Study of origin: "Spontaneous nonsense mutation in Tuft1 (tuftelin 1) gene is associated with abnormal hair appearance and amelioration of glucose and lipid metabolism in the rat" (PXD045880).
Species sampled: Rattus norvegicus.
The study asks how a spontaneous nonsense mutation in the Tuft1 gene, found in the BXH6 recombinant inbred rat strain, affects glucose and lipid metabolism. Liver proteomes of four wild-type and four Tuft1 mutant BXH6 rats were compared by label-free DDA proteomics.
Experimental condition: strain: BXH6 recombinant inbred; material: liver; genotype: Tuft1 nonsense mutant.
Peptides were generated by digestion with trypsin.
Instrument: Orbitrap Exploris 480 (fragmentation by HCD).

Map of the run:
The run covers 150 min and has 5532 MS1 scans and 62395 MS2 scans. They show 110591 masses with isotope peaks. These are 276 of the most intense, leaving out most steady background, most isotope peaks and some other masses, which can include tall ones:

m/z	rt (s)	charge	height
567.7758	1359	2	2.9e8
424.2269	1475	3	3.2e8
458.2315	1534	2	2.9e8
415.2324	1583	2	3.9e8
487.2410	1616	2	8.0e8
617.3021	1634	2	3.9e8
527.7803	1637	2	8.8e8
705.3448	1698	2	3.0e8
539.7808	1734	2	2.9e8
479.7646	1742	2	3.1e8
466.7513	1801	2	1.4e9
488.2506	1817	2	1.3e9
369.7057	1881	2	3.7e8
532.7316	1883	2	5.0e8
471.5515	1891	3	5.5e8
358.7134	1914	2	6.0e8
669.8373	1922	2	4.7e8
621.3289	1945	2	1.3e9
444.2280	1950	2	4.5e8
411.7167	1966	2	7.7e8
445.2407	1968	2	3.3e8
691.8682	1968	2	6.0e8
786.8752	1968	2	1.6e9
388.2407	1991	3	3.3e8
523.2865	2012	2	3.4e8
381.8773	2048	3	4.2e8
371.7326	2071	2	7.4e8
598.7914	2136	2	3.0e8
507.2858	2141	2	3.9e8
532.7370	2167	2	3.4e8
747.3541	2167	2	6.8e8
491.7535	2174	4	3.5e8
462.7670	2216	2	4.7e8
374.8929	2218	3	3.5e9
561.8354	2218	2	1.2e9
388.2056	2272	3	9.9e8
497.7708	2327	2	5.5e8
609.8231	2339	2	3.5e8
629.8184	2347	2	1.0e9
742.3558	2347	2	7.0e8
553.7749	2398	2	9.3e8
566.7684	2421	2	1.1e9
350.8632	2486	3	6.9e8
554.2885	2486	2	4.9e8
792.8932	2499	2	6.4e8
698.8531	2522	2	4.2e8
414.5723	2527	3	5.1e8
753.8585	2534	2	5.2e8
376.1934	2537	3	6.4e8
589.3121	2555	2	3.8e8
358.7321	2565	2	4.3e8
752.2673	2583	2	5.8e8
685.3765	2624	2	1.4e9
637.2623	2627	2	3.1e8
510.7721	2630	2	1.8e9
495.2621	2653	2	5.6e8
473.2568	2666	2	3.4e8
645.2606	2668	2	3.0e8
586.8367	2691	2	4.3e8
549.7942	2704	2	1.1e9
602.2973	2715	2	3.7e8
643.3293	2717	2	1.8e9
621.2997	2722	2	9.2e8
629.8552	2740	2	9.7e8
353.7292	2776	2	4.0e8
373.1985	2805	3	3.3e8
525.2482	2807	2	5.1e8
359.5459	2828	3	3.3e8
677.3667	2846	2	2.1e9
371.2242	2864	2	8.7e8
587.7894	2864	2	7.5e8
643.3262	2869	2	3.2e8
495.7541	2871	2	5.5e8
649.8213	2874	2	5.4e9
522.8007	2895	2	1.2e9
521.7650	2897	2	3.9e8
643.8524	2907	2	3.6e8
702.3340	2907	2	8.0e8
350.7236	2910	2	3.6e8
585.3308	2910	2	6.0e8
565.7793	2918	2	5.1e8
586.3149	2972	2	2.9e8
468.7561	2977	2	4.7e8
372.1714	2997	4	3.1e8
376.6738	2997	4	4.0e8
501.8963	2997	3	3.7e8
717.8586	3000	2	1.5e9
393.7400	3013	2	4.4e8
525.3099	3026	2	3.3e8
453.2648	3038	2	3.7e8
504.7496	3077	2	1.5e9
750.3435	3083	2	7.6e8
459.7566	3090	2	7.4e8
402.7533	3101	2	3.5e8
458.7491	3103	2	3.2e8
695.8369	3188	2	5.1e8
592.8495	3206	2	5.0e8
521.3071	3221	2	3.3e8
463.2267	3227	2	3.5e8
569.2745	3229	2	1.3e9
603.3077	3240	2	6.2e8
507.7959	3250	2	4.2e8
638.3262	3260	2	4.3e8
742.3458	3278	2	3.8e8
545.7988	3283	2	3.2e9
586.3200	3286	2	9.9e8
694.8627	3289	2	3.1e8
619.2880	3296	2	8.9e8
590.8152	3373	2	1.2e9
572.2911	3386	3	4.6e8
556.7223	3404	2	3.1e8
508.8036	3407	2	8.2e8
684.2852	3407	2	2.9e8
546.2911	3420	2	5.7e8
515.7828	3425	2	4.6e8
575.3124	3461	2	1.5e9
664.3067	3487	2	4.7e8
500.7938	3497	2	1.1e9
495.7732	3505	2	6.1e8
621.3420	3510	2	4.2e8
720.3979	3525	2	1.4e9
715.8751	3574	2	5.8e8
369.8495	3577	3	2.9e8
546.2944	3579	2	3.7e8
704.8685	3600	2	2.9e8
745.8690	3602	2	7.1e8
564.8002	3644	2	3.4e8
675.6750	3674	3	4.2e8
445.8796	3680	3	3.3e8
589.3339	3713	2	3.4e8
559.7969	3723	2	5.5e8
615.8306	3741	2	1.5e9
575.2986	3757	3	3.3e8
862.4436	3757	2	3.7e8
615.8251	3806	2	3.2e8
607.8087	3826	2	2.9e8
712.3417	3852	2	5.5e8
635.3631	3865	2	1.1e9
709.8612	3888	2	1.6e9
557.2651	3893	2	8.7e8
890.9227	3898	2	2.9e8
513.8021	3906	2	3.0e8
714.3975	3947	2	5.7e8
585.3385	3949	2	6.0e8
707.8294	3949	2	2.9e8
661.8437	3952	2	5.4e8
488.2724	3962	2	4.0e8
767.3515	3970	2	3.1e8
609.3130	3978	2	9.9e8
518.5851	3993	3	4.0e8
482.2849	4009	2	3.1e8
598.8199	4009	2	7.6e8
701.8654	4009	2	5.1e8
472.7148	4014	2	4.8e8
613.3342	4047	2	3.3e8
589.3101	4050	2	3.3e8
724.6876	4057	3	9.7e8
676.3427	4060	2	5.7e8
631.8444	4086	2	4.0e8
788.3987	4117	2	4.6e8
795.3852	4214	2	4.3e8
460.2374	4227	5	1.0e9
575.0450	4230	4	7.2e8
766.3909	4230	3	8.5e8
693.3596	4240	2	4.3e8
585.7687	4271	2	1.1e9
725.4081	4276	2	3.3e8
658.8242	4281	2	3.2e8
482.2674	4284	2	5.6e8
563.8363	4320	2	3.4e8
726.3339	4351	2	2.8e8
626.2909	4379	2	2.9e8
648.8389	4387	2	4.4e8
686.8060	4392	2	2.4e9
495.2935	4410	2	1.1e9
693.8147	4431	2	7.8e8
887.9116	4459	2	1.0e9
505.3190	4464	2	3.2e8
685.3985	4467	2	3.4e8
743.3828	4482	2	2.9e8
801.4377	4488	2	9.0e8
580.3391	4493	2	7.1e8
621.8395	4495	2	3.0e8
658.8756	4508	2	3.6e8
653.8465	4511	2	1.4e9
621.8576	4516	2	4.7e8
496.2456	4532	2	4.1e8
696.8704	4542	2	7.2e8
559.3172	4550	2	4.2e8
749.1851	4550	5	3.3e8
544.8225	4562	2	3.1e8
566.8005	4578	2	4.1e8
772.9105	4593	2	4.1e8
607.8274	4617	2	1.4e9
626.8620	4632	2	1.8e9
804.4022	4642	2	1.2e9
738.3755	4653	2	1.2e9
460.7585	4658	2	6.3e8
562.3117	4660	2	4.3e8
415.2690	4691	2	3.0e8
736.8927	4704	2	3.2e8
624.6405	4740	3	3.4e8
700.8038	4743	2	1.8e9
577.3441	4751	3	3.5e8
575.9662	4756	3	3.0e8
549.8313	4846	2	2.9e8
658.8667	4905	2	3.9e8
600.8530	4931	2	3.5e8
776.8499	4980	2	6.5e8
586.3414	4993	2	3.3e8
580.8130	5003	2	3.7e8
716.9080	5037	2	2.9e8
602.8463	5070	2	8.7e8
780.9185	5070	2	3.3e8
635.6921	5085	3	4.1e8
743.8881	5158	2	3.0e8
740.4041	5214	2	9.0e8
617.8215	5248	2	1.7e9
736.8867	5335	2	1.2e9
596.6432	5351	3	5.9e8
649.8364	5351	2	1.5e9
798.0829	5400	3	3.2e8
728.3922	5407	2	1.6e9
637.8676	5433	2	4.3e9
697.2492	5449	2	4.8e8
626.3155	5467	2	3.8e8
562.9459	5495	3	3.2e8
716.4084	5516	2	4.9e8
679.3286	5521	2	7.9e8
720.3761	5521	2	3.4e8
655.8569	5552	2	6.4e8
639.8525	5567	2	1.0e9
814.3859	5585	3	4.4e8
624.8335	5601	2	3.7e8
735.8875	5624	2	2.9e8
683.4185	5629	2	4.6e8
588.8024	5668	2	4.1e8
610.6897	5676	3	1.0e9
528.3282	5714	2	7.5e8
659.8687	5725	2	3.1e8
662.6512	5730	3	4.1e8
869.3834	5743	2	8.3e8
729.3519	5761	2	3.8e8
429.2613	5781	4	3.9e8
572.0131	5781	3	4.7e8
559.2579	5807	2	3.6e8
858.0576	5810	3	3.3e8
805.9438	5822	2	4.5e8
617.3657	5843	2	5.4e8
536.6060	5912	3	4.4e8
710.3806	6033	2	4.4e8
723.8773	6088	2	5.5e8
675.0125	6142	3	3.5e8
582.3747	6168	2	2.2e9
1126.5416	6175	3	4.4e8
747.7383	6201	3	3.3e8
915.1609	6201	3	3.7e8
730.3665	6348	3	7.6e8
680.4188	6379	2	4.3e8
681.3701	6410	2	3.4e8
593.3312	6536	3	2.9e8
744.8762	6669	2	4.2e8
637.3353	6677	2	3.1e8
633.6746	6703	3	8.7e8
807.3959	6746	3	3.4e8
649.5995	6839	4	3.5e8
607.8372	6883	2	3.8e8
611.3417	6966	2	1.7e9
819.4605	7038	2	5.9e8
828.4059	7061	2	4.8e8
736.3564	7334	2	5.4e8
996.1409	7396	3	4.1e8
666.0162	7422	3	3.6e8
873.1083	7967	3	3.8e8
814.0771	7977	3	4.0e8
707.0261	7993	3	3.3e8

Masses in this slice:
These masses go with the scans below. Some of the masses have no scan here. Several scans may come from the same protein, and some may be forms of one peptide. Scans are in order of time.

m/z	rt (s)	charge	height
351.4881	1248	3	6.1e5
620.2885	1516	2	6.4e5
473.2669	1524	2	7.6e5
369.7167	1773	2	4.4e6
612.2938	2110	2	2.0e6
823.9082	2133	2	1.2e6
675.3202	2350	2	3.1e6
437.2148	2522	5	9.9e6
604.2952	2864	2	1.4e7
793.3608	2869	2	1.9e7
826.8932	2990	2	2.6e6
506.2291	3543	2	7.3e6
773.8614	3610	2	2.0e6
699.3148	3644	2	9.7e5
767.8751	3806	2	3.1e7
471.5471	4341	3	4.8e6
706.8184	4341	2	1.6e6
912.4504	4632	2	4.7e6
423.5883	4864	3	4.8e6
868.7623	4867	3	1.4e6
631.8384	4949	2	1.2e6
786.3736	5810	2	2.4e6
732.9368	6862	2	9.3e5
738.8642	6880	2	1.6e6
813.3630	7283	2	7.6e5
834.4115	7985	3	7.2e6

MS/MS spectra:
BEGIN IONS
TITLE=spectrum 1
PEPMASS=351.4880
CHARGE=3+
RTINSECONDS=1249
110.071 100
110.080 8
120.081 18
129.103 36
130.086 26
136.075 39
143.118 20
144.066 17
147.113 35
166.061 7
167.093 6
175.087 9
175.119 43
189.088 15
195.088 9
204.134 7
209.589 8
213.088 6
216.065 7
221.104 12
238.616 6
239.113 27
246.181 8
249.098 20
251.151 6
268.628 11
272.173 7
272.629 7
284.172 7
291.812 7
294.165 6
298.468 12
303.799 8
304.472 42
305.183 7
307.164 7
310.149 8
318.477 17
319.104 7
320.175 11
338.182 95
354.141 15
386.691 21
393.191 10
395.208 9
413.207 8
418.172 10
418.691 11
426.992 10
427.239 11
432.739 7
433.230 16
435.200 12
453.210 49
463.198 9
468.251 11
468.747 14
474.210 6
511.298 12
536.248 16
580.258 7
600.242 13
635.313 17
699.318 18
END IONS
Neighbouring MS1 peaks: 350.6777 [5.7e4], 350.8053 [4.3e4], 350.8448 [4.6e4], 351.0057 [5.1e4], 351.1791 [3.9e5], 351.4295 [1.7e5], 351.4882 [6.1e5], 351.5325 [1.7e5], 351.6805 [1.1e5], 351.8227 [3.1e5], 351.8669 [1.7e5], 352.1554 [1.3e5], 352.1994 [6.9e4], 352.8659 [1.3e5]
Peptide: DTHVM(ox)DYR (firm)
Identified fragments: y1+ = 175.119, y2+ = 338.182, y5+ = 699.318, y6++ = 418.691, b3+ = 354.141, b4+ = 453.210, b5+ = 600.242, y4-CH4SO+ = 536.248, y5-CH4SO+ = 635.313, y6-CH4SO++ = 386.691, b4-H2O+ = 435.200, a2+ = 189.088, imm(H) = 110.071, imm(Y) = 136.075

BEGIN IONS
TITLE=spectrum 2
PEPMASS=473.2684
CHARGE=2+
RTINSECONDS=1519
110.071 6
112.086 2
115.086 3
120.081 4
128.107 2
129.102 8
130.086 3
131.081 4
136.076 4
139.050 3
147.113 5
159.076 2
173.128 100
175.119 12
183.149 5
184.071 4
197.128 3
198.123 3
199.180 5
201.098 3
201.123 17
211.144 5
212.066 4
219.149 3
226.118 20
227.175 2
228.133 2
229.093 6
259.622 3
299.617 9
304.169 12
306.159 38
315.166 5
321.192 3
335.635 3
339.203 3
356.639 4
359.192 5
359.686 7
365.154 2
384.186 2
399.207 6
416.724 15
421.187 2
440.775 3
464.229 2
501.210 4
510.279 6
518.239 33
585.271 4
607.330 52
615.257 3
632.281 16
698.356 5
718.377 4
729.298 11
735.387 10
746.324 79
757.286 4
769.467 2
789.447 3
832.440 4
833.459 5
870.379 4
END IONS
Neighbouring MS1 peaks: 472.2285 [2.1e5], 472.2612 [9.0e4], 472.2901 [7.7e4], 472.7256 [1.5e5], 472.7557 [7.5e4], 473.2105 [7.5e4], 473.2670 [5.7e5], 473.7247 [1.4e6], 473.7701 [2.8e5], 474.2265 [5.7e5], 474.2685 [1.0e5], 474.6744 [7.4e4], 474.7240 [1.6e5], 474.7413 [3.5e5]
Peptide: LPQPPTHR (firm)
Identified fragments: y1+ = 175.119, y4+ = 510.279, y5+ = 607.330, y5++ = 304.169, y6+ = 735.387, y7+ = 832.440, y7++ = 416.724, b2+ = 211.144, b3+ = 339.203, y6-H2O++ = 359.192, y6-NH3++ = 359.686, b3-H2O+ = 321.192, a2+ = 183.149, imm(H) = 110.071, imm(R-NH3) = 112.086
Probable co-eluting peptide: SINNPDMR, charge 2, m/z 473.72; its peaks: b2+ = 201.123, y2+ = 306.159, b3+ = 315.166, y3+ = 421.187, y4+ = 518.239, y5+ = 632.281, y6+ = 746.324

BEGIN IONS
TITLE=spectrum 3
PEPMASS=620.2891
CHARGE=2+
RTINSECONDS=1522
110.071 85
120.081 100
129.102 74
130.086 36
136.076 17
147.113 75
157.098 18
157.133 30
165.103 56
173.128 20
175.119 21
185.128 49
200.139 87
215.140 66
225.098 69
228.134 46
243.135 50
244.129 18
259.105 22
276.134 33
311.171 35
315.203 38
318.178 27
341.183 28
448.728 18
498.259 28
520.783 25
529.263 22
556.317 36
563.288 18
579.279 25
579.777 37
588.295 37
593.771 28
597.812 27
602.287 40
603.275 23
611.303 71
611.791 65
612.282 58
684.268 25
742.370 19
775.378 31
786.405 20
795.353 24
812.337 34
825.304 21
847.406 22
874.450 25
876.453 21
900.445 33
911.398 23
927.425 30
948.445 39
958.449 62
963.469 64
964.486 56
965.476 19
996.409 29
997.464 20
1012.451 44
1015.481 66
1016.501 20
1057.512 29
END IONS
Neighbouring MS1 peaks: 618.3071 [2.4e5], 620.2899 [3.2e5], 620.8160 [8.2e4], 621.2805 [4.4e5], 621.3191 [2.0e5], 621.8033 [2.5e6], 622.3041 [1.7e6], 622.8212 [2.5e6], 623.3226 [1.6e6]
Peptide: NLTVQQDM(ox)M(ox)K (firm)
Identified fragments: y1+ = 147.113, y5+ = 684.268, y6+ = 812.337, y7+ = 911.398, y8+ = 1012.451, b2+ = 228.134, b5+ = 556.317, y1-H2O+ = 129.102, y1-NH3+ = 130.086, y8-CH4SO+ = 948.445, b3-H2O+ = 311.171, a2+ = 200.139, precursor-CH4SO++ = 588.295

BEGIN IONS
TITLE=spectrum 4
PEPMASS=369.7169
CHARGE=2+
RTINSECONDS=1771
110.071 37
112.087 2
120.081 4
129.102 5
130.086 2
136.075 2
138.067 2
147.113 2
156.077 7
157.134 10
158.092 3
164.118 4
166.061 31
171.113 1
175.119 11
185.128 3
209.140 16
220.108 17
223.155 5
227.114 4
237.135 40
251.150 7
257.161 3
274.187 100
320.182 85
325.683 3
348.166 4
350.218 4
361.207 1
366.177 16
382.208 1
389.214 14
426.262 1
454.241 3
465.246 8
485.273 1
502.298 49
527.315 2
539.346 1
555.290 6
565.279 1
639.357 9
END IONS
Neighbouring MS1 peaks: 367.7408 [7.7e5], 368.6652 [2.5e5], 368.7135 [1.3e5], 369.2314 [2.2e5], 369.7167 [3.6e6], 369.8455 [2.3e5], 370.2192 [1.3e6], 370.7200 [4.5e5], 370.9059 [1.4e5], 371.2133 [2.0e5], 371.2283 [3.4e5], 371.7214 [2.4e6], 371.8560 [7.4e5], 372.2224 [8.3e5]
Peptide: VHLNGAK (good)
Identified fragments: y1+ = 147.113, y4+ = 389.214, y5+ = 502.298, y6+ = 639.357, y6++ = 320.182, b2+ = 237.135, b3+ = 350.218, y1-H2O+ = 129.102, y1-NH3+ = 130.086, y3-H2O+ = 257.161, y5-NH3+ = 485.273, a2+ = 209.140, precursor-NH3++ = 361.207, int(HL-CO) = 223.155, int(HL) = 251.150, imm(H) = 110.071

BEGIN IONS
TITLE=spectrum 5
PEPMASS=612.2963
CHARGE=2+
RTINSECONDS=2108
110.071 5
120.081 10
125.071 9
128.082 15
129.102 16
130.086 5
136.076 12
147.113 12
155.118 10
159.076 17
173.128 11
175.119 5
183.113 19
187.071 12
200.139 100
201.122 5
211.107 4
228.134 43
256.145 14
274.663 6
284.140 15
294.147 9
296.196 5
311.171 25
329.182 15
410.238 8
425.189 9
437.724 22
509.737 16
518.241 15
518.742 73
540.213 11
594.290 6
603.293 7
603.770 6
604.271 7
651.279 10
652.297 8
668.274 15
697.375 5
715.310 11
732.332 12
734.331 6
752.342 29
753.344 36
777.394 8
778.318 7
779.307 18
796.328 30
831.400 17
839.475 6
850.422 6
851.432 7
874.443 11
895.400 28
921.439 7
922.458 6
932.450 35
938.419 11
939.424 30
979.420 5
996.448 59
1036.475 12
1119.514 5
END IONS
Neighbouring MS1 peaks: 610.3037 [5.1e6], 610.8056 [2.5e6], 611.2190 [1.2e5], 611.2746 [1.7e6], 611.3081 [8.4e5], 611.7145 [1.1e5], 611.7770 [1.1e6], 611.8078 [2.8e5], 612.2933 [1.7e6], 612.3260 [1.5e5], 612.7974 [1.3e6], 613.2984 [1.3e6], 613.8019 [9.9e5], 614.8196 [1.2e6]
Against scan 3, the neutral mass is about 15.99 Da lighter. Shared peaks include that scan's b2+ and y1+. Shifted by that mass: scan 3's y5+ to 668.274, y7+ to 895.400, y8+ to 996.448.
Peptide: NLTVQQDMM(ox)K (good); or NLTVQQDM(ox)MK (speculative)
Identified fragments (first sequence): y1+ = 147.113, y2+ = 294.147, y3+ = 425.189, y4+ = 540.213, y5+ = 668.274, y6+ = 796.328, y7+ = 895.400, y8+ = 996.448, b2+ = 228.134, b3+ = 329.182, y1-H2O+ = 129.102, y1-NH3+ = 130.086, y5-CH4SO+ = 604.271, y6-CH4SO+ = 732.332, y6-H2O+ = 778.318, y6-NH3+ = 779.307, y7-CH4SO+ = 831.400, y8-CH4SO+ = 932.450, y8-NH3+ = 979.420, b2-NH3+ = 211.107, b3-H2O+ = 311.171, b4-H2O+ = 410.238, a2+ = 200.139, int(TV-CO) = 173.128, int(TV-H2O) = 183.113, int(TV) = 201.122

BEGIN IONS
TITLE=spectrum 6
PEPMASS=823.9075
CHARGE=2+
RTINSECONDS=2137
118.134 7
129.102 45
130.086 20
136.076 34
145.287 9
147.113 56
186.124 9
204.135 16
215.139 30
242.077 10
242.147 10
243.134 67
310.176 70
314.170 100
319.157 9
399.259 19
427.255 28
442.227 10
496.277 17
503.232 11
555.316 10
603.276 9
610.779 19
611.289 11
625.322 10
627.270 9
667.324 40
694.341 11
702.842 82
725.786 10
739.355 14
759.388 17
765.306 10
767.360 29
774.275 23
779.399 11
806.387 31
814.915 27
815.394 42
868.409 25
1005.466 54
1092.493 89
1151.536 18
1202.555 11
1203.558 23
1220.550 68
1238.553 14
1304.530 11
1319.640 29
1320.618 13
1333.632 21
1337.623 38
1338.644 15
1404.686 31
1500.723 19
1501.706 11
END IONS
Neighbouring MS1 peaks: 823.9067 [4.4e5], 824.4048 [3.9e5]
Peptide: IEALQSHENESVYK (firm)
Identified fragments: y1+ = 147.113, y2+ = 310.176, y4+ = 496.277, y5+ = 625.322, y6+ = 739.355, y7+ = 868.409, y8+ = 1005.466, y8++ = 503.232, y9+ = 1092.493, y10+ = 1220.550, y10++ = 610.779, y11+ = 1333.632, y11++ = 667.324, y12+ = 1404.686, y12++ = 702.842, y13++ = 767.360, b2+ = 243.134, b3+ = 314.170, b4+ = 427.255, b5+ = 555.316, b7+ = 779.399, b10+ = 1151.536, b11+ = 1238.553, b12+ = 1337.623, b13+ = 1500.723, y1-H2O+ = 129.102, y1-NH3+ = 130.086, y10-H2O+ = 1202.555, y12-NH3++ = 694.341, b12-H2O+ = 1319.640, b12-NH3+ = 1320.618, a2+ = 215.139, a4+ = 399.259, precursor-H2O++ = 814.915, precursor-NH3++ = 815.394, int(LQ) = 242.147, int(EALQ) = 442.227, imm(Y) = 136.076

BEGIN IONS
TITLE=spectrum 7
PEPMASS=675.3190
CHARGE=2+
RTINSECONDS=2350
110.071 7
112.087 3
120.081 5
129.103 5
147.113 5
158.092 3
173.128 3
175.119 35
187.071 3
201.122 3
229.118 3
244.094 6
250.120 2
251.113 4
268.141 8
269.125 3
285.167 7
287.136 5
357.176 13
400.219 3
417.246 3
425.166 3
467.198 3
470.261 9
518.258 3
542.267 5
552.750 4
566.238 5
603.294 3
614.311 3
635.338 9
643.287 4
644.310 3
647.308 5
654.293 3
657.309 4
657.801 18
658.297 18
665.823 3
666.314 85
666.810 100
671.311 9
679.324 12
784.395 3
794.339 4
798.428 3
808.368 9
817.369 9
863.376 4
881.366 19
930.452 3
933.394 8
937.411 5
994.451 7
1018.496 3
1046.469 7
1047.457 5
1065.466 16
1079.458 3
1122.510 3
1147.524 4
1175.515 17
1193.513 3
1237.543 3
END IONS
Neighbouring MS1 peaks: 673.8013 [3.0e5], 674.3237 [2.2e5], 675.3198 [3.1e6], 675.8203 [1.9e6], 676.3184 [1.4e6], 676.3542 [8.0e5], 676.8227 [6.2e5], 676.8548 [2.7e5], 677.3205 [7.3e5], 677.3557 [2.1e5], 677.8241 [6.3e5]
Peptide: QRQEELC(mmts)LER (firm)
Identified fragments: y1+ = 175.119, y3+ = 417.246, y4+ = 566.238, y5+ = 679.324, y6+ = 808.368, y7+ = 937.411, y8+ = 1065.466, b2+ = 285.167, b4+ = 542.267, b5+ = 671.311, b6+ = 784.395, b7+ = 933.394, b7++ = 467.198, b8+ = 1046.469, b9+ = 1175.515, y1-NH3+ = 158.092, y2-NH3+ = 287.136, y3-NH3+ = 400.219, y8-H2O+ = 1047.457, b2-NH3+ = 268.141, a9+ = 1147.524, precursor-H2O++ = 666.314, precursor-NH3++ = 666.810, imm(R-NH3) = 112.087

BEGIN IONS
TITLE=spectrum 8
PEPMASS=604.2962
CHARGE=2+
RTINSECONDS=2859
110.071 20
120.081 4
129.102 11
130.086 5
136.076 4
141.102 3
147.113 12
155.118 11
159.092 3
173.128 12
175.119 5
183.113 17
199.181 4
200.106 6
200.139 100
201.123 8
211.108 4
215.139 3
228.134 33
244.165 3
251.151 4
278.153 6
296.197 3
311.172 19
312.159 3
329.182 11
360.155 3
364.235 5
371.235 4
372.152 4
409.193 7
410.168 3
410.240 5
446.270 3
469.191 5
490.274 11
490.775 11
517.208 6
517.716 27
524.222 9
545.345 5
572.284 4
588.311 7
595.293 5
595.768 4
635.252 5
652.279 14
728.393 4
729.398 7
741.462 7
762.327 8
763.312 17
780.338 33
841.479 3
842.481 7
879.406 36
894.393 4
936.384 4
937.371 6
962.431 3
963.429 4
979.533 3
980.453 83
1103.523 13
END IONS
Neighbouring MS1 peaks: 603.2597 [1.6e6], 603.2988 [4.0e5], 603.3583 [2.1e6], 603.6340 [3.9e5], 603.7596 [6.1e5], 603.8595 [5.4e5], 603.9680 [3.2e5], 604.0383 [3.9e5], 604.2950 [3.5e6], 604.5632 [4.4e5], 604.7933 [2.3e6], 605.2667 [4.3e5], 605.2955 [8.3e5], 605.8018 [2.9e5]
Against scan 5, this peptide measures about 16.00 Da lighter. Recurring here: scan 5's b2+, b3+ and y1+. Moved by the same mass: scan 5's y2+ to 278.153, y3+ to 409.193, y4+ to 524.222, y5+ to 652.279, y6+ to 780.338.
Peptide: NLTVQQDMMK (firm)
Identified fragments: y1+ = 147.113, y2+ = 278.153, y3+ = 409.193, y4+ = 524.222, y5+ = 652.279, y6+ = 780.338, y7+ = 879.406, y8+ = 980.453, b2+ = 228.134, b3+ = 329.182, y1-H2O+ = 129.102, y1-NH3+ = 130.086, y5-NH3+ = 635.252, y6-H2O+ = 762.327, y6-NH3+ = 763.312, y8-NH3+ = 963.429, b2-NH3+ = 211.108, b3-H2O+ = 311.172, b3-NH3+ = 312.159, b4-H2O+ = 410.240, a2+ = 200.139, precursor-H2O++ = 595.293, int(TV-CO) = 173.128, int(TV-H2O) = 183.113, int(TV) = 201.123, int(LT) = 215.139, int(QQD) = 372.152

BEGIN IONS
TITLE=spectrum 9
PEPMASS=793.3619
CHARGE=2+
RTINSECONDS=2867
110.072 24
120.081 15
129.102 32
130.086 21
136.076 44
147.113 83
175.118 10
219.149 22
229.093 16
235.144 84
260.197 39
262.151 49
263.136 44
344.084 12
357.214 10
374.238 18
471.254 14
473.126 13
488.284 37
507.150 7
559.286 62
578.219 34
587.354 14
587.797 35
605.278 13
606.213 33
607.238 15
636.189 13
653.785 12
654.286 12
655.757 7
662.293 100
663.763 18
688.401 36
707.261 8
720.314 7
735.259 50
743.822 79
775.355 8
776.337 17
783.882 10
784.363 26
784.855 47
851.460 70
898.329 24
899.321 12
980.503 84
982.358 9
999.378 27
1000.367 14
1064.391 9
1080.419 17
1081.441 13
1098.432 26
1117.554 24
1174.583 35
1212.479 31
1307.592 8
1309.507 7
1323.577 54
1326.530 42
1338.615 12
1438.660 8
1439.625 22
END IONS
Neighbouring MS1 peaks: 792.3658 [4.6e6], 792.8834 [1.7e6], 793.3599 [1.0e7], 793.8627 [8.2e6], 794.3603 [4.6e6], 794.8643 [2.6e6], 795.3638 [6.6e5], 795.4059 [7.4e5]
Peptide: VYC(mmts)GHEYTVNNLK (firm)
Identified fragments: y1+ = 147.113, y2+ = 260.197, y3+ = 374.238, y4+ = 488.284, y5+ = 587.354, y6+ = 688.401, y7+ = 851.460, y8+ = 980.503, y9+ = 1117.554, y9++ = 559.286, y10+ = 1174.583, y10++ = 587.797, y11+ = 1323.577, y11++ = 662.293, y12++ = 743.822, b2+ = 263.136, b5+ = 606.213, b6+ = 735.259, b7+ = 898.329, b8+ = 999.378, b9+ = 1098.432, b10+ = 1212.479, b11+ = 1326.530, b11++ = 663.763, b12+ = 1439.625, b12++ = 720.314, y1-H2O+ = 129.102, y1-NH3+ = 130.086, y3-NH3+ = 357.214, y4-NH3+ = 471.254, y11-NH3++ = 653.785, b9-H2O+ = 1080.419, b11-NH3+ = 1309.507, a2+ = 235.144, a5+ = 578.219, a6+ = 707.261, precursor-H2O++ = 784.363, precursor-NH3++ = 784.855, int(NN) = 229.093, int(C(mmts)GH) = 344.084, int(C(mmts)GHE) = 473.126, int(YC(mmts)GH) = 507.150, imm(H) = 110.072, imm(Y) = 136.076, y11-NH3++ 13C = 654.286

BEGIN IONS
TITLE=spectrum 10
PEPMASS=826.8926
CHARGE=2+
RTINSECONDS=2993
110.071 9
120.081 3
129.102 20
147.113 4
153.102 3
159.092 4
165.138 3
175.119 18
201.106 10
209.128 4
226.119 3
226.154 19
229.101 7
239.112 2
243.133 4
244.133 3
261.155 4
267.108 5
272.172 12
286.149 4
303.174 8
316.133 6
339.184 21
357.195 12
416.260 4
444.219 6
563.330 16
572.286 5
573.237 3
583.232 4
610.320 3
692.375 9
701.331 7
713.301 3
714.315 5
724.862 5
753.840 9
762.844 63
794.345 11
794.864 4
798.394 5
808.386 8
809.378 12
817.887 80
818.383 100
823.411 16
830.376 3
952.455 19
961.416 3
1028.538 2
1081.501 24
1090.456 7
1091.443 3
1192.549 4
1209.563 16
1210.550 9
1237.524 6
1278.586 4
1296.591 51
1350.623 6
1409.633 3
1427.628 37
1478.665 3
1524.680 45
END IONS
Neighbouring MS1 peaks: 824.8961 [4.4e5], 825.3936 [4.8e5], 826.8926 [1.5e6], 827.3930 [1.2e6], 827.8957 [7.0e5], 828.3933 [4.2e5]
Peptide: KPMSQEEMEFIQR (firm)
Identified fragments: y1+ = 175.119, y2+ = 303.174, y3+ = 416.260, y4+ = 563.330, y5+ = 692.375, y6+ = 823.411, y7+ = 952.455, y8+ = 1081.501, y9+ = 1209.563, y10+ = 1296.591, y11+ = 1427.628, y11++ = 714.315, y12+ = 1524.680, y12++ = 762.844, b2+ = 226.154, b3+ = 357.195, b5+ = 572.286, b6+ = 701.331, b7+ = 830.376, b8+ = 961.416, b9+ = 1090.456, b10+ = 1237.524, b11+ = 1350.623, b12+ = 1478.665, y2-NH3+ = 286.149, y10-H2O+ = 1278.586, y11-H2O+ = 1409.633, y12-H2O++ = 753.840, b2-NH3+ = 209.128, b3-H2O+ = 339.184, precursor-H2O++ = 817.887, precursor-NH3++ = 818.383, int(PM-CO) = 201.106, int(PM) = 229.101, int(PMS) = 316.133, int(PMSQE) = 573.237, imm(F) = 120.081

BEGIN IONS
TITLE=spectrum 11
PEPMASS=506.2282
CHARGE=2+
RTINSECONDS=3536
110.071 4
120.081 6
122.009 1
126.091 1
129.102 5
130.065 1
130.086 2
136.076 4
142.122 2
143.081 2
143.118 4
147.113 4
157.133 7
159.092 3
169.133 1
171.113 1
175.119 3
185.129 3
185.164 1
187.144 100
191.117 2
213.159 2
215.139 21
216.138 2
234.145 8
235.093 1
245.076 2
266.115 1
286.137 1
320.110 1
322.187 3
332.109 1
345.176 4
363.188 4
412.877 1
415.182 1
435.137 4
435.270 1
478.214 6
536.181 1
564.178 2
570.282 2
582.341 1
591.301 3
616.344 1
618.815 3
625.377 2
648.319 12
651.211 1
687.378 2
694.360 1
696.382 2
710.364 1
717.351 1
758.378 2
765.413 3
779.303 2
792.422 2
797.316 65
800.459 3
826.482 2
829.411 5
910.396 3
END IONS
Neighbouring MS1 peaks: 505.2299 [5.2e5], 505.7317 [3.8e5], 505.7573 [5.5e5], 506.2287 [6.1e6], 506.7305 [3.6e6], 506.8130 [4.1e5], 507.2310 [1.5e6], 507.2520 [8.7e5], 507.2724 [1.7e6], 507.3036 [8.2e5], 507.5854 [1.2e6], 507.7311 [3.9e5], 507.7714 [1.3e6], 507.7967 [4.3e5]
Peptide: TLC(mmts)GLDESK (firm)
Identified fragments: y1+ = 147.113, y2+ = 234.145, y3+ = 363.188, y4+ = 478.214, y5+ = 591.301, y6+ = 648.319, y7+ = 797.316, y8+ = 910.396, b2+ = 215.139, y1-H2O+ = 129.102, y1-NH3+ = 130.086, y3-H2O+ = 345.176, y7-H2O+ = 779.303, a2+ = 187.144, int(GL-CO) = 143.118, int(GL) = 171.113, int(DE) = 245.076, int(GLD) = 286.137, int(LC(mmts)G) = 320.110, int(DES) = 332.109, int(GLDE) = 415.182, int(C(mmts)GLD) = 435.137

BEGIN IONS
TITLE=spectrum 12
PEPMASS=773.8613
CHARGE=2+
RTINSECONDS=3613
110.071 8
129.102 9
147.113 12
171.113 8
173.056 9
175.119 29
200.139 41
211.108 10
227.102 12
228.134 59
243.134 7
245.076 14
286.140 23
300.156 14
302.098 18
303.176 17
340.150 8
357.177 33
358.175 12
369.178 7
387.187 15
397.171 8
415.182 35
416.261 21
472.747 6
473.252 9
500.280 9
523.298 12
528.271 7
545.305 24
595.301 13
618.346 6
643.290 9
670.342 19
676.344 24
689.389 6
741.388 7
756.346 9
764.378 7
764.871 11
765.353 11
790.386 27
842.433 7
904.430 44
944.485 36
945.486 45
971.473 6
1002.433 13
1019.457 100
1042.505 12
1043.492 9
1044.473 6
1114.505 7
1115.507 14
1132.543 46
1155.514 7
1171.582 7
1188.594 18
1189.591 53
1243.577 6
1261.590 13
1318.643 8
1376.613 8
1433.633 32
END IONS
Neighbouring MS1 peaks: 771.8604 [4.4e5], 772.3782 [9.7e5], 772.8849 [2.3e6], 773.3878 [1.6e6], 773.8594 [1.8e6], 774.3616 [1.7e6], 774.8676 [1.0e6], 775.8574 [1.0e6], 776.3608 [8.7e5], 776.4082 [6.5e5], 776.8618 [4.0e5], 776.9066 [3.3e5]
Peptide: IGDELDNNMELQR (firm)
Identified fragments: y1+ = 175.119, y2+ = 303.176, y3+ = 416.261, y4+ = 545.305, y5+ = 676.344, y6+ = 790.386, y7+ = 904.430, y8+ = 1019.457, y9+ = 1132.543, y10+ = 1261.590, y11+ = 1376.613, y12+ = 1433.633, b2+ = 171.113, b3+ = 286.140, b4+ = 415.182, b5+ = 528.271, b6+ = 643.290, y6-NH3++ = 387.187, y9-NH3+ = 1115.507, y10-H2O+ = 1243.577, b4-H2O+ = 397.171, precursor-NH3++ = 765.353, int(GD) = 173.056, int(EL) = 243.134, int(DE) = 245.076, int(GDE) = 302.098

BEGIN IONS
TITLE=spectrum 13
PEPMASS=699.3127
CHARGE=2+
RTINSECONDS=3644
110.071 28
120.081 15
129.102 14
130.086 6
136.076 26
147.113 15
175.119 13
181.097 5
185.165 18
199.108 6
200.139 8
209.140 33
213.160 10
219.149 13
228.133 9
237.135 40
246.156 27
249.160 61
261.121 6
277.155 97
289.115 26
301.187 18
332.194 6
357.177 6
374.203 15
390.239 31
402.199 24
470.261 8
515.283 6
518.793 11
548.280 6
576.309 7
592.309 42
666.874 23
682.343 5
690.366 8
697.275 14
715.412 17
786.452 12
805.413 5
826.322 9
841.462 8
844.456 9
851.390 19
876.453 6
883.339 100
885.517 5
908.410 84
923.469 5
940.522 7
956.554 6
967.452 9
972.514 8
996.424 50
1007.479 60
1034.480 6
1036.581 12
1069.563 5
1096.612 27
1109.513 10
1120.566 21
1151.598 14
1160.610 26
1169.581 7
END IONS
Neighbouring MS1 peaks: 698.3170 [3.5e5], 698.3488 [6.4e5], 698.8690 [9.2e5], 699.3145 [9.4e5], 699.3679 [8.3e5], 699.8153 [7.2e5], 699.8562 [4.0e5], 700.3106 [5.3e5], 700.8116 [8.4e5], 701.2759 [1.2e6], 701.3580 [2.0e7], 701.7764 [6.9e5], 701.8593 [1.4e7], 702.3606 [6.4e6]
Peptide: SSNLLGEC(mmts)SSAQR (firm)
Identified fragments: y1+ = 175.119, y5+ = 548.280, y6+ = 697.275, y7+ = 826.322, y8+ = 883.339, y9+ = 996.424, y10+ = 1109.513, b3+ = 289.115, b4+ = 402.199, b5+ = 515.283, a3+ = 261.121, a4+ = 374.203

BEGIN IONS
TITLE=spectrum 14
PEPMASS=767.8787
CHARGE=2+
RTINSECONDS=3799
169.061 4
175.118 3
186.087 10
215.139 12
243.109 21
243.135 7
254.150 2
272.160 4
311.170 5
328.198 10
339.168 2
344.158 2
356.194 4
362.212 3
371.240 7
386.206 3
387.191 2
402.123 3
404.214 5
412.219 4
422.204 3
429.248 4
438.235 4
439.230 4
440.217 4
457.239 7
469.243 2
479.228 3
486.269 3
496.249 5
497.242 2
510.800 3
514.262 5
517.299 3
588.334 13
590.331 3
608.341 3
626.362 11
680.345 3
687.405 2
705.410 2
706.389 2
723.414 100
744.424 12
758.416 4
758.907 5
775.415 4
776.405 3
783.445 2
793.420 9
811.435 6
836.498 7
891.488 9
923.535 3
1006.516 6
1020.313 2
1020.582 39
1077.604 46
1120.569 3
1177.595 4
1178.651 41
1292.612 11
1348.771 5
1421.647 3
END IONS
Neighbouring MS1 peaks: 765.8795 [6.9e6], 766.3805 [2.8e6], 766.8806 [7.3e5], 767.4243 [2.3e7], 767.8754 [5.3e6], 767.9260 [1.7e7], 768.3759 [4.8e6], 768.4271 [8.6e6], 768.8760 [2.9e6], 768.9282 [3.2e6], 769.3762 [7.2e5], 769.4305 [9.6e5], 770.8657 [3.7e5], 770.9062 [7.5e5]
Peptide: IEDGNDFGVAIQEK (firm)
Identified fragments: y3+ = 404.214, y4+ = 517.299, y5+ = 588.334, y6+ = 687.405, y7+ = 744.424, y8+ = 891.488, y9+ = 1006.516, y10+ = 1120.569, y11+ = 1177.595, y12+ = 1292.612, y13+ = 1421.647, b2+ = 243.135, y3-H2O+ = 386.206, y3-NH3+ = 387.191, a2+ = 215.139
Probable co-eluting peptide: GQGLTGPSLPPGTPVR, charge 2, m/z 767.43; its peaks: y1+ = 175.118, b2+ = 186.087, b3+ = 243.109, b4+ = 356.194, y3+ = 371.240, b5+ = 457.239, b6+ = 514.262, y6+ = 626.362, y7+ = 723.414, b9+ = 811.435, y8+ = 836.498, y9+ = 923.535, y10+ = 1020.582, y11+ = 1077.604, y12+ = 1178.651

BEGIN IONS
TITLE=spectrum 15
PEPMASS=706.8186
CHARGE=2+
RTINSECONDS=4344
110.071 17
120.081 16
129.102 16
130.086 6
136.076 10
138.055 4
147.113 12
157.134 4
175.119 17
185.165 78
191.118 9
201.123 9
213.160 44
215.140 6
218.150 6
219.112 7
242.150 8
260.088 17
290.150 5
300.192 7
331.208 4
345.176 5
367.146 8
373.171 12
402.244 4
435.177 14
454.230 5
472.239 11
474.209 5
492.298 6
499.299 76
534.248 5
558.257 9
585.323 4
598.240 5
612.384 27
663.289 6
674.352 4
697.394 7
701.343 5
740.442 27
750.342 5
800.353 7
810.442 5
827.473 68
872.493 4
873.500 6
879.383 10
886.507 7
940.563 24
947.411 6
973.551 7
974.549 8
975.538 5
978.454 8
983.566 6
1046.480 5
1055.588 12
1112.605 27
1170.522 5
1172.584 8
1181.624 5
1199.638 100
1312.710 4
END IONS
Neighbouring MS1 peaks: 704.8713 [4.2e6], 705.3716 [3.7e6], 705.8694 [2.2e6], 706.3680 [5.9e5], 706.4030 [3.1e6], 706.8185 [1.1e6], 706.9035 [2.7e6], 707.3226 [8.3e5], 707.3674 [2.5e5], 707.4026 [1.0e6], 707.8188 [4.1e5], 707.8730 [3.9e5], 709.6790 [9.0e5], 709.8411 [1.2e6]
Peptide: (pyro)-QWHVEHFVC(mmts)AK (firm)
Identified fragments: y1+ = 147.113, y2+ = 218.150, y3+ = 367.146, y6+ = 750.342, y7+ = 879.383, y8+ = 978.454, y9++ = 558.257, b3+ = 435.177, b4+ = 534.248, b5+ = 663.289, b6+ = 800.353, b7+ = 947.411, b7++ = 474.209, b8+ = 1046.480, b9++ = 598.240, y1-H2O+ = 129.102, y1-NH3+ = 130.086, y2-NH3+ = 201.123, imm(H) = 110.071, imm(F) = 120.081

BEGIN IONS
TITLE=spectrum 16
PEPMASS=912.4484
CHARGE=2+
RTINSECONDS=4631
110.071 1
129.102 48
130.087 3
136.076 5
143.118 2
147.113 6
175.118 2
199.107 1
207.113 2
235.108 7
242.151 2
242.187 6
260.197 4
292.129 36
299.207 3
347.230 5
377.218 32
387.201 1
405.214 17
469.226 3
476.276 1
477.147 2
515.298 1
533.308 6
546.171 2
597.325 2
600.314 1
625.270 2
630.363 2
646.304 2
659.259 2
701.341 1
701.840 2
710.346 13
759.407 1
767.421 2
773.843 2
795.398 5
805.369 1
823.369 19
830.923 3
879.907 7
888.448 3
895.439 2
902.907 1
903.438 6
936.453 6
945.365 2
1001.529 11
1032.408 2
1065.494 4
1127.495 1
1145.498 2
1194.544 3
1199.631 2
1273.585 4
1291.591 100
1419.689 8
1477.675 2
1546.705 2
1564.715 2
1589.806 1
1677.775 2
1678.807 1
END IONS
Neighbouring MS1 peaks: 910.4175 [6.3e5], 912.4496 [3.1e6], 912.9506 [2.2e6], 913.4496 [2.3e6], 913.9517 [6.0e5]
Peptide: YAGLKPEELPTC(mmts)ESLK (firm)
Identified fragments: y1+ = 147.113, y2+ = 260.197, y3+ = 347.230, y4+ = 476.276, y5+ = 625.270, y7+ = 823.369, y8+ = 936.453, y9+ = 1065.494, y10+ = 1194.544, y11+ = 1291.591, y11++ = 646.304, y12+ = 1419.689, y12++ = 710.346, y14+ = 1589.806, y14++ = 795.398, y15++ = 830.923, b2+ = 235.108, b3+ = 292.129, b4+ = 405.214, b5+ = 533.308, b6+ = 630.363, b7+ = 759.407, b8+ = 888.448, b9+ = 1001.529, b11+ = 1199.631, b11++ = 600.314, b13+ = 1477.675, b14+ = 1564.715, b15+ = 1677.775, y1-H2O+ = 129.102, y1-NH3+ = 130.087, y2-H2O+ = 242.187, y7-H2O+ = 805.369, y11-H2O+ = 1273.585, y12-H2O++ = 701.341, y12-NH3++ = 701.840, b4-H2O+ = 387.201, b5-H2O+ = 515.298, b14-H2O+ = 1546.705, b14-H2O++ = 773.843, a2+ = 207.113, a4+ = 377.218, precursor-H2O++ = 903.438, int(PT) = 199.107, int(AGL) = 242.151, int(GLK) = 299.207, int(PTC(mmts)E) = 477.147, imm(Y) = 136.076

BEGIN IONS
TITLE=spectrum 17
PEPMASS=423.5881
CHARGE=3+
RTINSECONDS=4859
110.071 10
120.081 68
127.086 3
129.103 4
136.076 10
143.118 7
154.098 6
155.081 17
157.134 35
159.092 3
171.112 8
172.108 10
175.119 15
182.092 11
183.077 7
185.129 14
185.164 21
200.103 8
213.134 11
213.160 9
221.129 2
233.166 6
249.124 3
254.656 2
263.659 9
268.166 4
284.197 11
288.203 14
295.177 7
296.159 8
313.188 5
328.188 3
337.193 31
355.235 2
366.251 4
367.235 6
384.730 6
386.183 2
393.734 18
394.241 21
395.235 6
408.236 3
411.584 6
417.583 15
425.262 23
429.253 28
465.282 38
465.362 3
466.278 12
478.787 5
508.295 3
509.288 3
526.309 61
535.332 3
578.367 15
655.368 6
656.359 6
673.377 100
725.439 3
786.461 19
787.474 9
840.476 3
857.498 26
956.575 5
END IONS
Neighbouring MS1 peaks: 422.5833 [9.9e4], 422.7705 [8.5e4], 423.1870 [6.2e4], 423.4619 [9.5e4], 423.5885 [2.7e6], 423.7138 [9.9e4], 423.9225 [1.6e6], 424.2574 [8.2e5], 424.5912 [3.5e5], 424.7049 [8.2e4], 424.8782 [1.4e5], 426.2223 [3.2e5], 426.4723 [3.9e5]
Peptide: QALVAIFTHLR (firm)
Identified fragments: y1+ = 175.119, y2+ = 288.203, y3+ = 425.262, y3++ = 213.134, y4+ = 526.309, y4++ = 263.659, y5+ = 673.377, y5++ = 337.193, y6+ = 786.461, y6++ = 393.734, y7+ = 857.498, y7++ = 429.253, y8+ = 956.575, y8++ = 478.787, y9++ = 535.332, b2+ = 200.103, b3+ = 313.188, y3-NH3+ = 408.236, y4-H2O+ = 508.295, y4-NH3+ = 509.288, y4-H2O++ = 254.656, y5-H2O+ = 655.368, y5-H2O++ = 328.188, y6-H2O++ = 384.730, y7-NH3+ = 840.476, b2-H2O+ = 182.092, b2-NH3+ = 183.077, b3-H2O+ = 295.177, b3-NH3+ = 296.159, b4-H2O+ = 394.241, b5-H2O+ = 465.282, b6-H2O+ = 578.367, b7-H2O+ = 725.439, a2+ = 172.108, precursor-H2O+++ = 417.583, int(VA-CO) = 143.118, int(AL-CO) = 157.134, int(VA) = 171.112, int(AL) = 185.129, int(LV-CO) = 185.164, int(LV) = 213.160, int(FT-CO) = 221.129, int(FT) = 249.124, int(ALV) = 284.197, int(ALVA) = 355.235, int(FTH) = 386.183, imm(H) = 110.071, imm(F) = 120.081

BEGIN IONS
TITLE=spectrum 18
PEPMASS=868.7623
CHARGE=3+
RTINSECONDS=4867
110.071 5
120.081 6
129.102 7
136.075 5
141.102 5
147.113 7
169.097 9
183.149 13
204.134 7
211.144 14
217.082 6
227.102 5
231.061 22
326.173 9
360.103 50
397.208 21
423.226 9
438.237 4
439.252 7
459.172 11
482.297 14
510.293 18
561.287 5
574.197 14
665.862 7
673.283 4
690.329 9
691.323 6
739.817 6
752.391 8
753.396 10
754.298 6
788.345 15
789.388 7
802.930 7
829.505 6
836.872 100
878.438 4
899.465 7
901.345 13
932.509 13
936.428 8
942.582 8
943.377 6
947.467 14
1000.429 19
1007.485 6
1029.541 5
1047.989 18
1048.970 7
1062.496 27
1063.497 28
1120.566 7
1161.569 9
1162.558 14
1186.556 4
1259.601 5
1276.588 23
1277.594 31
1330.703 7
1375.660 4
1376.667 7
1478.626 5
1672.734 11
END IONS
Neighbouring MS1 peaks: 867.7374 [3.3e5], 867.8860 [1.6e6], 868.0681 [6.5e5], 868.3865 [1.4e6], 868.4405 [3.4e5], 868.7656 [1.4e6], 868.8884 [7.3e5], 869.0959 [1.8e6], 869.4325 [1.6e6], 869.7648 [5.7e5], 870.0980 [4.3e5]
Peptide: APLDIPIPDPPPKDDEMETEQEK (good)
Identified fragments: y1+ = 147.113, y12+ = 1478.626, y12++ = 739.817, y13++ = 788.345, y14+ = 1672.734, y14++ = 836.872, y18++ = 1047.989, b2+ = 169.097, b4+ = 397.208, b5+ = 510.293, b9+ = 932.509, y1-H2O+ = 129.102, a2+ = 141.102, a5+ = 482.297, int(PLD) = 326.173, int(PIPD) = 423.226, int(PPKD) = 438.237, int(PLDI) = 439.252
Probable co-eluting peptide: DDEVDVDGTVEEDLGK, charge 2, m/z 867.88; its peaks: y2+ = 204.134, b2+ = 231.061, b3+ = 360.103, b4+ = 459.172, y5+ = 561.287, b5+ = 574.197, y6+ = 690.329, y9+ = 947.467, y10+ = 1062.496, y11+ = 1161.569, y12+ = 1276.588, y13+ = 1375.660

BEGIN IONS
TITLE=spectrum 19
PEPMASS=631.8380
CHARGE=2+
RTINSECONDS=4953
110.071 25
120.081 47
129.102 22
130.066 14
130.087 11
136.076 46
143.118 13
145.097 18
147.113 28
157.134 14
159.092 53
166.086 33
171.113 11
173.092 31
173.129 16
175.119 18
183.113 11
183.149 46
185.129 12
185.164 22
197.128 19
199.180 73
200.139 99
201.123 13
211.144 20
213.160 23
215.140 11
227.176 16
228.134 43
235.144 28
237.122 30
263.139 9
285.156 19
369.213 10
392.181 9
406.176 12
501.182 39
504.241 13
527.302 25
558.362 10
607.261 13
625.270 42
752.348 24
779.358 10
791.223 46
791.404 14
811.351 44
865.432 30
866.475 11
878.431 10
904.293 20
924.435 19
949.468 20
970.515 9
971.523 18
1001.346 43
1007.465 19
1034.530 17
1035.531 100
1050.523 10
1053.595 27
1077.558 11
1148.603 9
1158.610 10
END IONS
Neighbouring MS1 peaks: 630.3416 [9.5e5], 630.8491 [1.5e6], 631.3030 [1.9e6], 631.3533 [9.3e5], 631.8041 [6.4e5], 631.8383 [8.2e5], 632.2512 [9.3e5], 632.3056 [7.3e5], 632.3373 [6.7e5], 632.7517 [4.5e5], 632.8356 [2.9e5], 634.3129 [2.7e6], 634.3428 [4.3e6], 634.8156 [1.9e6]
Peptide: NIGILFEEAEK (firm)
Identified fragments: y1+ = 147.113, y6+ = 752.348, y7+ = 865.432, y9+ = 1035.531, b2+ = 228.134, b3+ = 285.156, y1-H2O+ = 129.102, y1-NH3+ = 130.087, a2+ = 200.139, imm(F) = 120.081

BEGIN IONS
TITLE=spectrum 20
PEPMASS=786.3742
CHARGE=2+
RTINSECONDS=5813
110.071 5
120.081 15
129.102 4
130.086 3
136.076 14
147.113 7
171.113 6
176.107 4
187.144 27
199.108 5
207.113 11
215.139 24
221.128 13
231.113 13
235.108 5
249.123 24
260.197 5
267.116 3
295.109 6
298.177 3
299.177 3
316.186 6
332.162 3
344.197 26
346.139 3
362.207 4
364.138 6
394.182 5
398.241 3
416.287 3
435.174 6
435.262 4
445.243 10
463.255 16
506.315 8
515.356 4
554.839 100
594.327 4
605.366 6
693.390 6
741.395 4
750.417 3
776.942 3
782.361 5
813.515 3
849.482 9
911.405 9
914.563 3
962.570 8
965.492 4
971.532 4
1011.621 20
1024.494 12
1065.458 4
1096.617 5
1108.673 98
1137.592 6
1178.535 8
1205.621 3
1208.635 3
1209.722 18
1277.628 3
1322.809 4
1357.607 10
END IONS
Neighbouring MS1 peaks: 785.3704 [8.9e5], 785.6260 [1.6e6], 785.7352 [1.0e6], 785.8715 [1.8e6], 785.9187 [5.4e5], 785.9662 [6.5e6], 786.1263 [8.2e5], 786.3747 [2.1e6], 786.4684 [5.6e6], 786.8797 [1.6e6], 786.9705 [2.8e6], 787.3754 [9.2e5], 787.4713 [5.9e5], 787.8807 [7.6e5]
Peptide: TIC(mmts)AILENYQTEK (firm)
Identified fragments: y1+ = 147.113, y6+ = 782.361, y7+ = 911.405, y8+ = 1024.494, y9+ = 1137.592, y10+ = 1208.635, y11+ = 1357.607, b2+ = 215.139, b3+ = 364.138, b4+ = 435.174, y1-H2O+ = 129.102, y1-NH3+ = 130.086, b10-NH3+ = 1178.535, a2+ = 187.144, imm(Y) = 136.076
Probable co-eluting peptide: FTITPPTAQVVGVLK, charge 2, m/z 785.97; its peaks: b2+ = 249.123, y2+ = 260.197, b3+ = 362.207, y4+ = 416.287, b4+ = 463.255, y5+ = 515.356, y8+ = 813.515, y9+ = 914.563, y10+ = 1011.621, y11+ = 1108.673, y12+ = 1209.722, y13+ = 1322.809

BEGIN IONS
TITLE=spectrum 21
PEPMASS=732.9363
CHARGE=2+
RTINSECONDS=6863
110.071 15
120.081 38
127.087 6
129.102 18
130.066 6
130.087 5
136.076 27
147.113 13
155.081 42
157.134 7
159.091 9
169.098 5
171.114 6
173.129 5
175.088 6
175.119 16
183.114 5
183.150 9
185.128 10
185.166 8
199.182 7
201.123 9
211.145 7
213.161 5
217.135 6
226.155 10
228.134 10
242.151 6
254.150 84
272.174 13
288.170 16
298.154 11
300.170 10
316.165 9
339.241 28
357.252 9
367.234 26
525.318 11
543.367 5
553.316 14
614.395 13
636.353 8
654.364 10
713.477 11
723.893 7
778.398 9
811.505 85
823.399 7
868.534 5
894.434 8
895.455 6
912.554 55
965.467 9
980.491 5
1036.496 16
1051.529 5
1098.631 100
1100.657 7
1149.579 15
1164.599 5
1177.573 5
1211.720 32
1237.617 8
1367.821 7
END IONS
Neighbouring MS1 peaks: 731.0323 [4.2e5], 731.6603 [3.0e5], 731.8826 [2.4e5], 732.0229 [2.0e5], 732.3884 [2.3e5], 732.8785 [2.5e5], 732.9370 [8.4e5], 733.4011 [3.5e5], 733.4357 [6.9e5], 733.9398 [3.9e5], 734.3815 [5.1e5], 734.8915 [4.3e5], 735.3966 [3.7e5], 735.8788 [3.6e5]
Peptide: PGVIWTPELALLR (firm)
Identified fragments: y1+ = 175.119, y7+ = 811.505, y8+ = 912.554, y9+ = 1098.631, y10+ = 1211.720, b2+ = 155.081, b3+ = 254.150, b4+ = 367.234, b5+ = 553.316, b6+ = 654.364, b6-H2O+ = 636.353, a2+ = 127.087, a3+ = 226.155, a4+ = 339.241, a5+ = 525.318, int(LA-CO) = 157.134, int(LA) = 185.128, int(VI-CO) = 185.166, int(VI) = 213.161, int(IW-CO) = 272.174, int(IW) = 300.170, imm(W) = 159.091

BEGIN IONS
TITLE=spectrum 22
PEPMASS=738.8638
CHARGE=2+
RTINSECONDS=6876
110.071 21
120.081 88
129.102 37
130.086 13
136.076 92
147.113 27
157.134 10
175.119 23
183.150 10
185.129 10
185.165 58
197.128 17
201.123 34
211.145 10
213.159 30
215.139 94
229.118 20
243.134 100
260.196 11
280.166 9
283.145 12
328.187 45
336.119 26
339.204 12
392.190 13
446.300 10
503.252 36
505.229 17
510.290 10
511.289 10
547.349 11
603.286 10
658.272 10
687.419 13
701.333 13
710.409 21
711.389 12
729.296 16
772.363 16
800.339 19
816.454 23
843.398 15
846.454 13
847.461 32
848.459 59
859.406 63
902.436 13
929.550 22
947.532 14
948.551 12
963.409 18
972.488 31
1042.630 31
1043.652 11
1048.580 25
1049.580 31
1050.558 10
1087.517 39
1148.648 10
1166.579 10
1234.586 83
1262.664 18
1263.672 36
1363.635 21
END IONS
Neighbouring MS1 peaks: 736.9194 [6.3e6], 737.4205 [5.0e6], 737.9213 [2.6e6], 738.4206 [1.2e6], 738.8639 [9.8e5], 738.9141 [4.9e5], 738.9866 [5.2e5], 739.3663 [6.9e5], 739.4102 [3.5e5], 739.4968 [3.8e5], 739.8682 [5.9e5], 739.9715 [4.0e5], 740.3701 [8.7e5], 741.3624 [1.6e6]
Peptide: IEFDIC(mmts)YTSVLK (firm)
Identified fragments: y1+ = 147.113, y2+ = 260.196, y4+ = 446.300, y5+ = 547.349, y6+ = 710.409, y7+ = 859.406, y8+ = 972.488, y9+ = 1087.517, y10+ = 1234.586, y11+ = 1363.635, b2+ = 243.134, b4+ = 505.229, y1-H2O+ = 129.102, y1-NH3+ = 130.086, a2+ = 215.139, int(VL-CO) = 185.165, int(DI-CO) = 201.123, int(VL) = 213.159, int(DI) = 229.118, imm(F) = 120.081, imm(Y) = 136.076

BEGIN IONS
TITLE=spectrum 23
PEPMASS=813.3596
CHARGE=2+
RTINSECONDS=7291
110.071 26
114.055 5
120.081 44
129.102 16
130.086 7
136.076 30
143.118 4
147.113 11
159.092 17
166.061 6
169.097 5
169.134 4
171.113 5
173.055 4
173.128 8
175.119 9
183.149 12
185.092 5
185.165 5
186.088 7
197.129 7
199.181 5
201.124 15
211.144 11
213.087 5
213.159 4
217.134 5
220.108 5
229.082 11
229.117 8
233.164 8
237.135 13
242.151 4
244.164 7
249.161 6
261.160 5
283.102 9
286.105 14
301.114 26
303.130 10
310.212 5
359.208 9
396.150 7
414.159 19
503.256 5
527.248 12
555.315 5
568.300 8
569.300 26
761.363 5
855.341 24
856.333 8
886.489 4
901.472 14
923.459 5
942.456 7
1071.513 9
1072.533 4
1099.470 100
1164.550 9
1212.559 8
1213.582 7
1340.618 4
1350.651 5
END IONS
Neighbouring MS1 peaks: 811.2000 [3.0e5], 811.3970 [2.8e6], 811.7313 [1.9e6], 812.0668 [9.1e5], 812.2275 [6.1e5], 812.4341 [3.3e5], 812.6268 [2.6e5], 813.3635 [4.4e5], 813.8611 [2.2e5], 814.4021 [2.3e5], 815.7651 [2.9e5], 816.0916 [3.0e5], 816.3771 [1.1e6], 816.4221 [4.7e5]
Peptide: (ac)-ADGQLPFPC(mmts)SYPSR (firm)
Identified fragments: y1+ = 175.119, y3+ = 359.208, y7+ = 855.341, y9+ = 1099.470, y10+ = 1212.559, y11+ = 1340.618, b1+ = 114.055, b2+ = 229.082, b3+ = 286.105, b4+ = 414.159, b5+ = 527.248, b4-H2O+ = 396.150, int(DG) = 173.055, int(LP-CO) = 183.149, int(PS) = 185.092, int(GQ) = 186.088, int(LP) = 211.144, int(QL) = 242.151, int(DGQ) = 301.114, imm(F) = 120.081, imm(Y) = 136.076

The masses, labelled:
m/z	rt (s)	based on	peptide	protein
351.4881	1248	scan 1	DTHVM(ox)DYR	Psme2
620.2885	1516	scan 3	NLTVQQDM(ox)M(ox)K	Hagh
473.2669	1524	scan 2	LPQPPTHR	Dync1h1
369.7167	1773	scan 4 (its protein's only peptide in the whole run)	VHLNGAK	Mtmr7 (rests on one peptide)
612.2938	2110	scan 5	NLTVQQDMM(ox)K (site uncertain)	Hagh
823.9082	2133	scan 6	IEALQSHENESVYK	Kpna2l1
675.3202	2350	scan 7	QRQEELC(mmts)LER	Rbp4
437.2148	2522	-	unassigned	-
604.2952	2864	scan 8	NLTVQQDMMK	Hagh
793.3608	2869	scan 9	VYC(mmts)GHEYTVNNLK	Hagh
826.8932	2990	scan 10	KPMSQEEMEFIQR	Kgd4
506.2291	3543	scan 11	TLC(mmts)GLDESK	Lonp1
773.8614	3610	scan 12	IGDELDNNMELQR	Apoptosis regulator BAX (A6JB36)
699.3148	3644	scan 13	SSNLLGEC(mmts)SSAQR	Nup210
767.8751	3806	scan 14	IEDGNDFGVAIQEK	Psme2
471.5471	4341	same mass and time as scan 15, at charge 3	(pyro)-QWHVEHFVC(mmts)AK	LIM and senescent cell antigen-like-containing domain protein (A6K3T2)
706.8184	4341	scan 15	(pyro)-QWHVEHFVC(mmts)AK	LIM and senescent cell antigen-like-containing domain protein (A6K3T2)
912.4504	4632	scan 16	YAGLKPEELPTC(mmts)ESLK	Pgam2
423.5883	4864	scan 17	QALVAIFTHLR	Dync1h1
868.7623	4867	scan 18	APLDIPIPDPPPKDDEMETEQEK	Psme2
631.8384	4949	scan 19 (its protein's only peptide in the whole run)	NIGILFEEAEK	Lamb1 (rests on one peptide)
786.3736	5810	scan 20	TIC(mmts)AILENYQTEK	Sars1
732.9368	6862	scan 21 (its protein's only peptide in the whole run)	PGVIWTPELALLR	Ttc27 (rests on one peptide)
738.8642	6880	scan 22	IEFDIC(mmts)YTSVLK	Pgam2
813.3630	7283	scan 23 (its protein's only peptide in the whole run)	(ac)-ADGQLPFPC(mmts)SYPSR	Hspb8 (rests on one peptide)
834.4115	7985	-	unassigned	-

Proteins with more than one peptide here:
- Scans 1, 14 and 18: 3 peptides of Proteasome activator complex subunit 2 (Psme2, Q63798). These scans cover residues 62-84, 131-144 and 180-187 of its 238 residues.
- Scans 2 and 17: 2 peptides of Cytoplasmic dynein 1 heavy chain 1 (Dync1h1, P38650). These scans cover residues 353-363 and 3131-3138 of its 4644 residues.
- Scans 3, 5, 8 and 9: 2 peptides of Hydroxyacylglutathione hydrolase, mitochondrial (Hagh, A6HCX7). These scans cover residues 42-51 and 218-230 of its 309 residues.
- Scans 16 and 22: 2 peptides of Phosphoglycerate mutase 2 (Pgam2, P16290). These scans cover residues 50-61 and 142-157 of its 253 residues.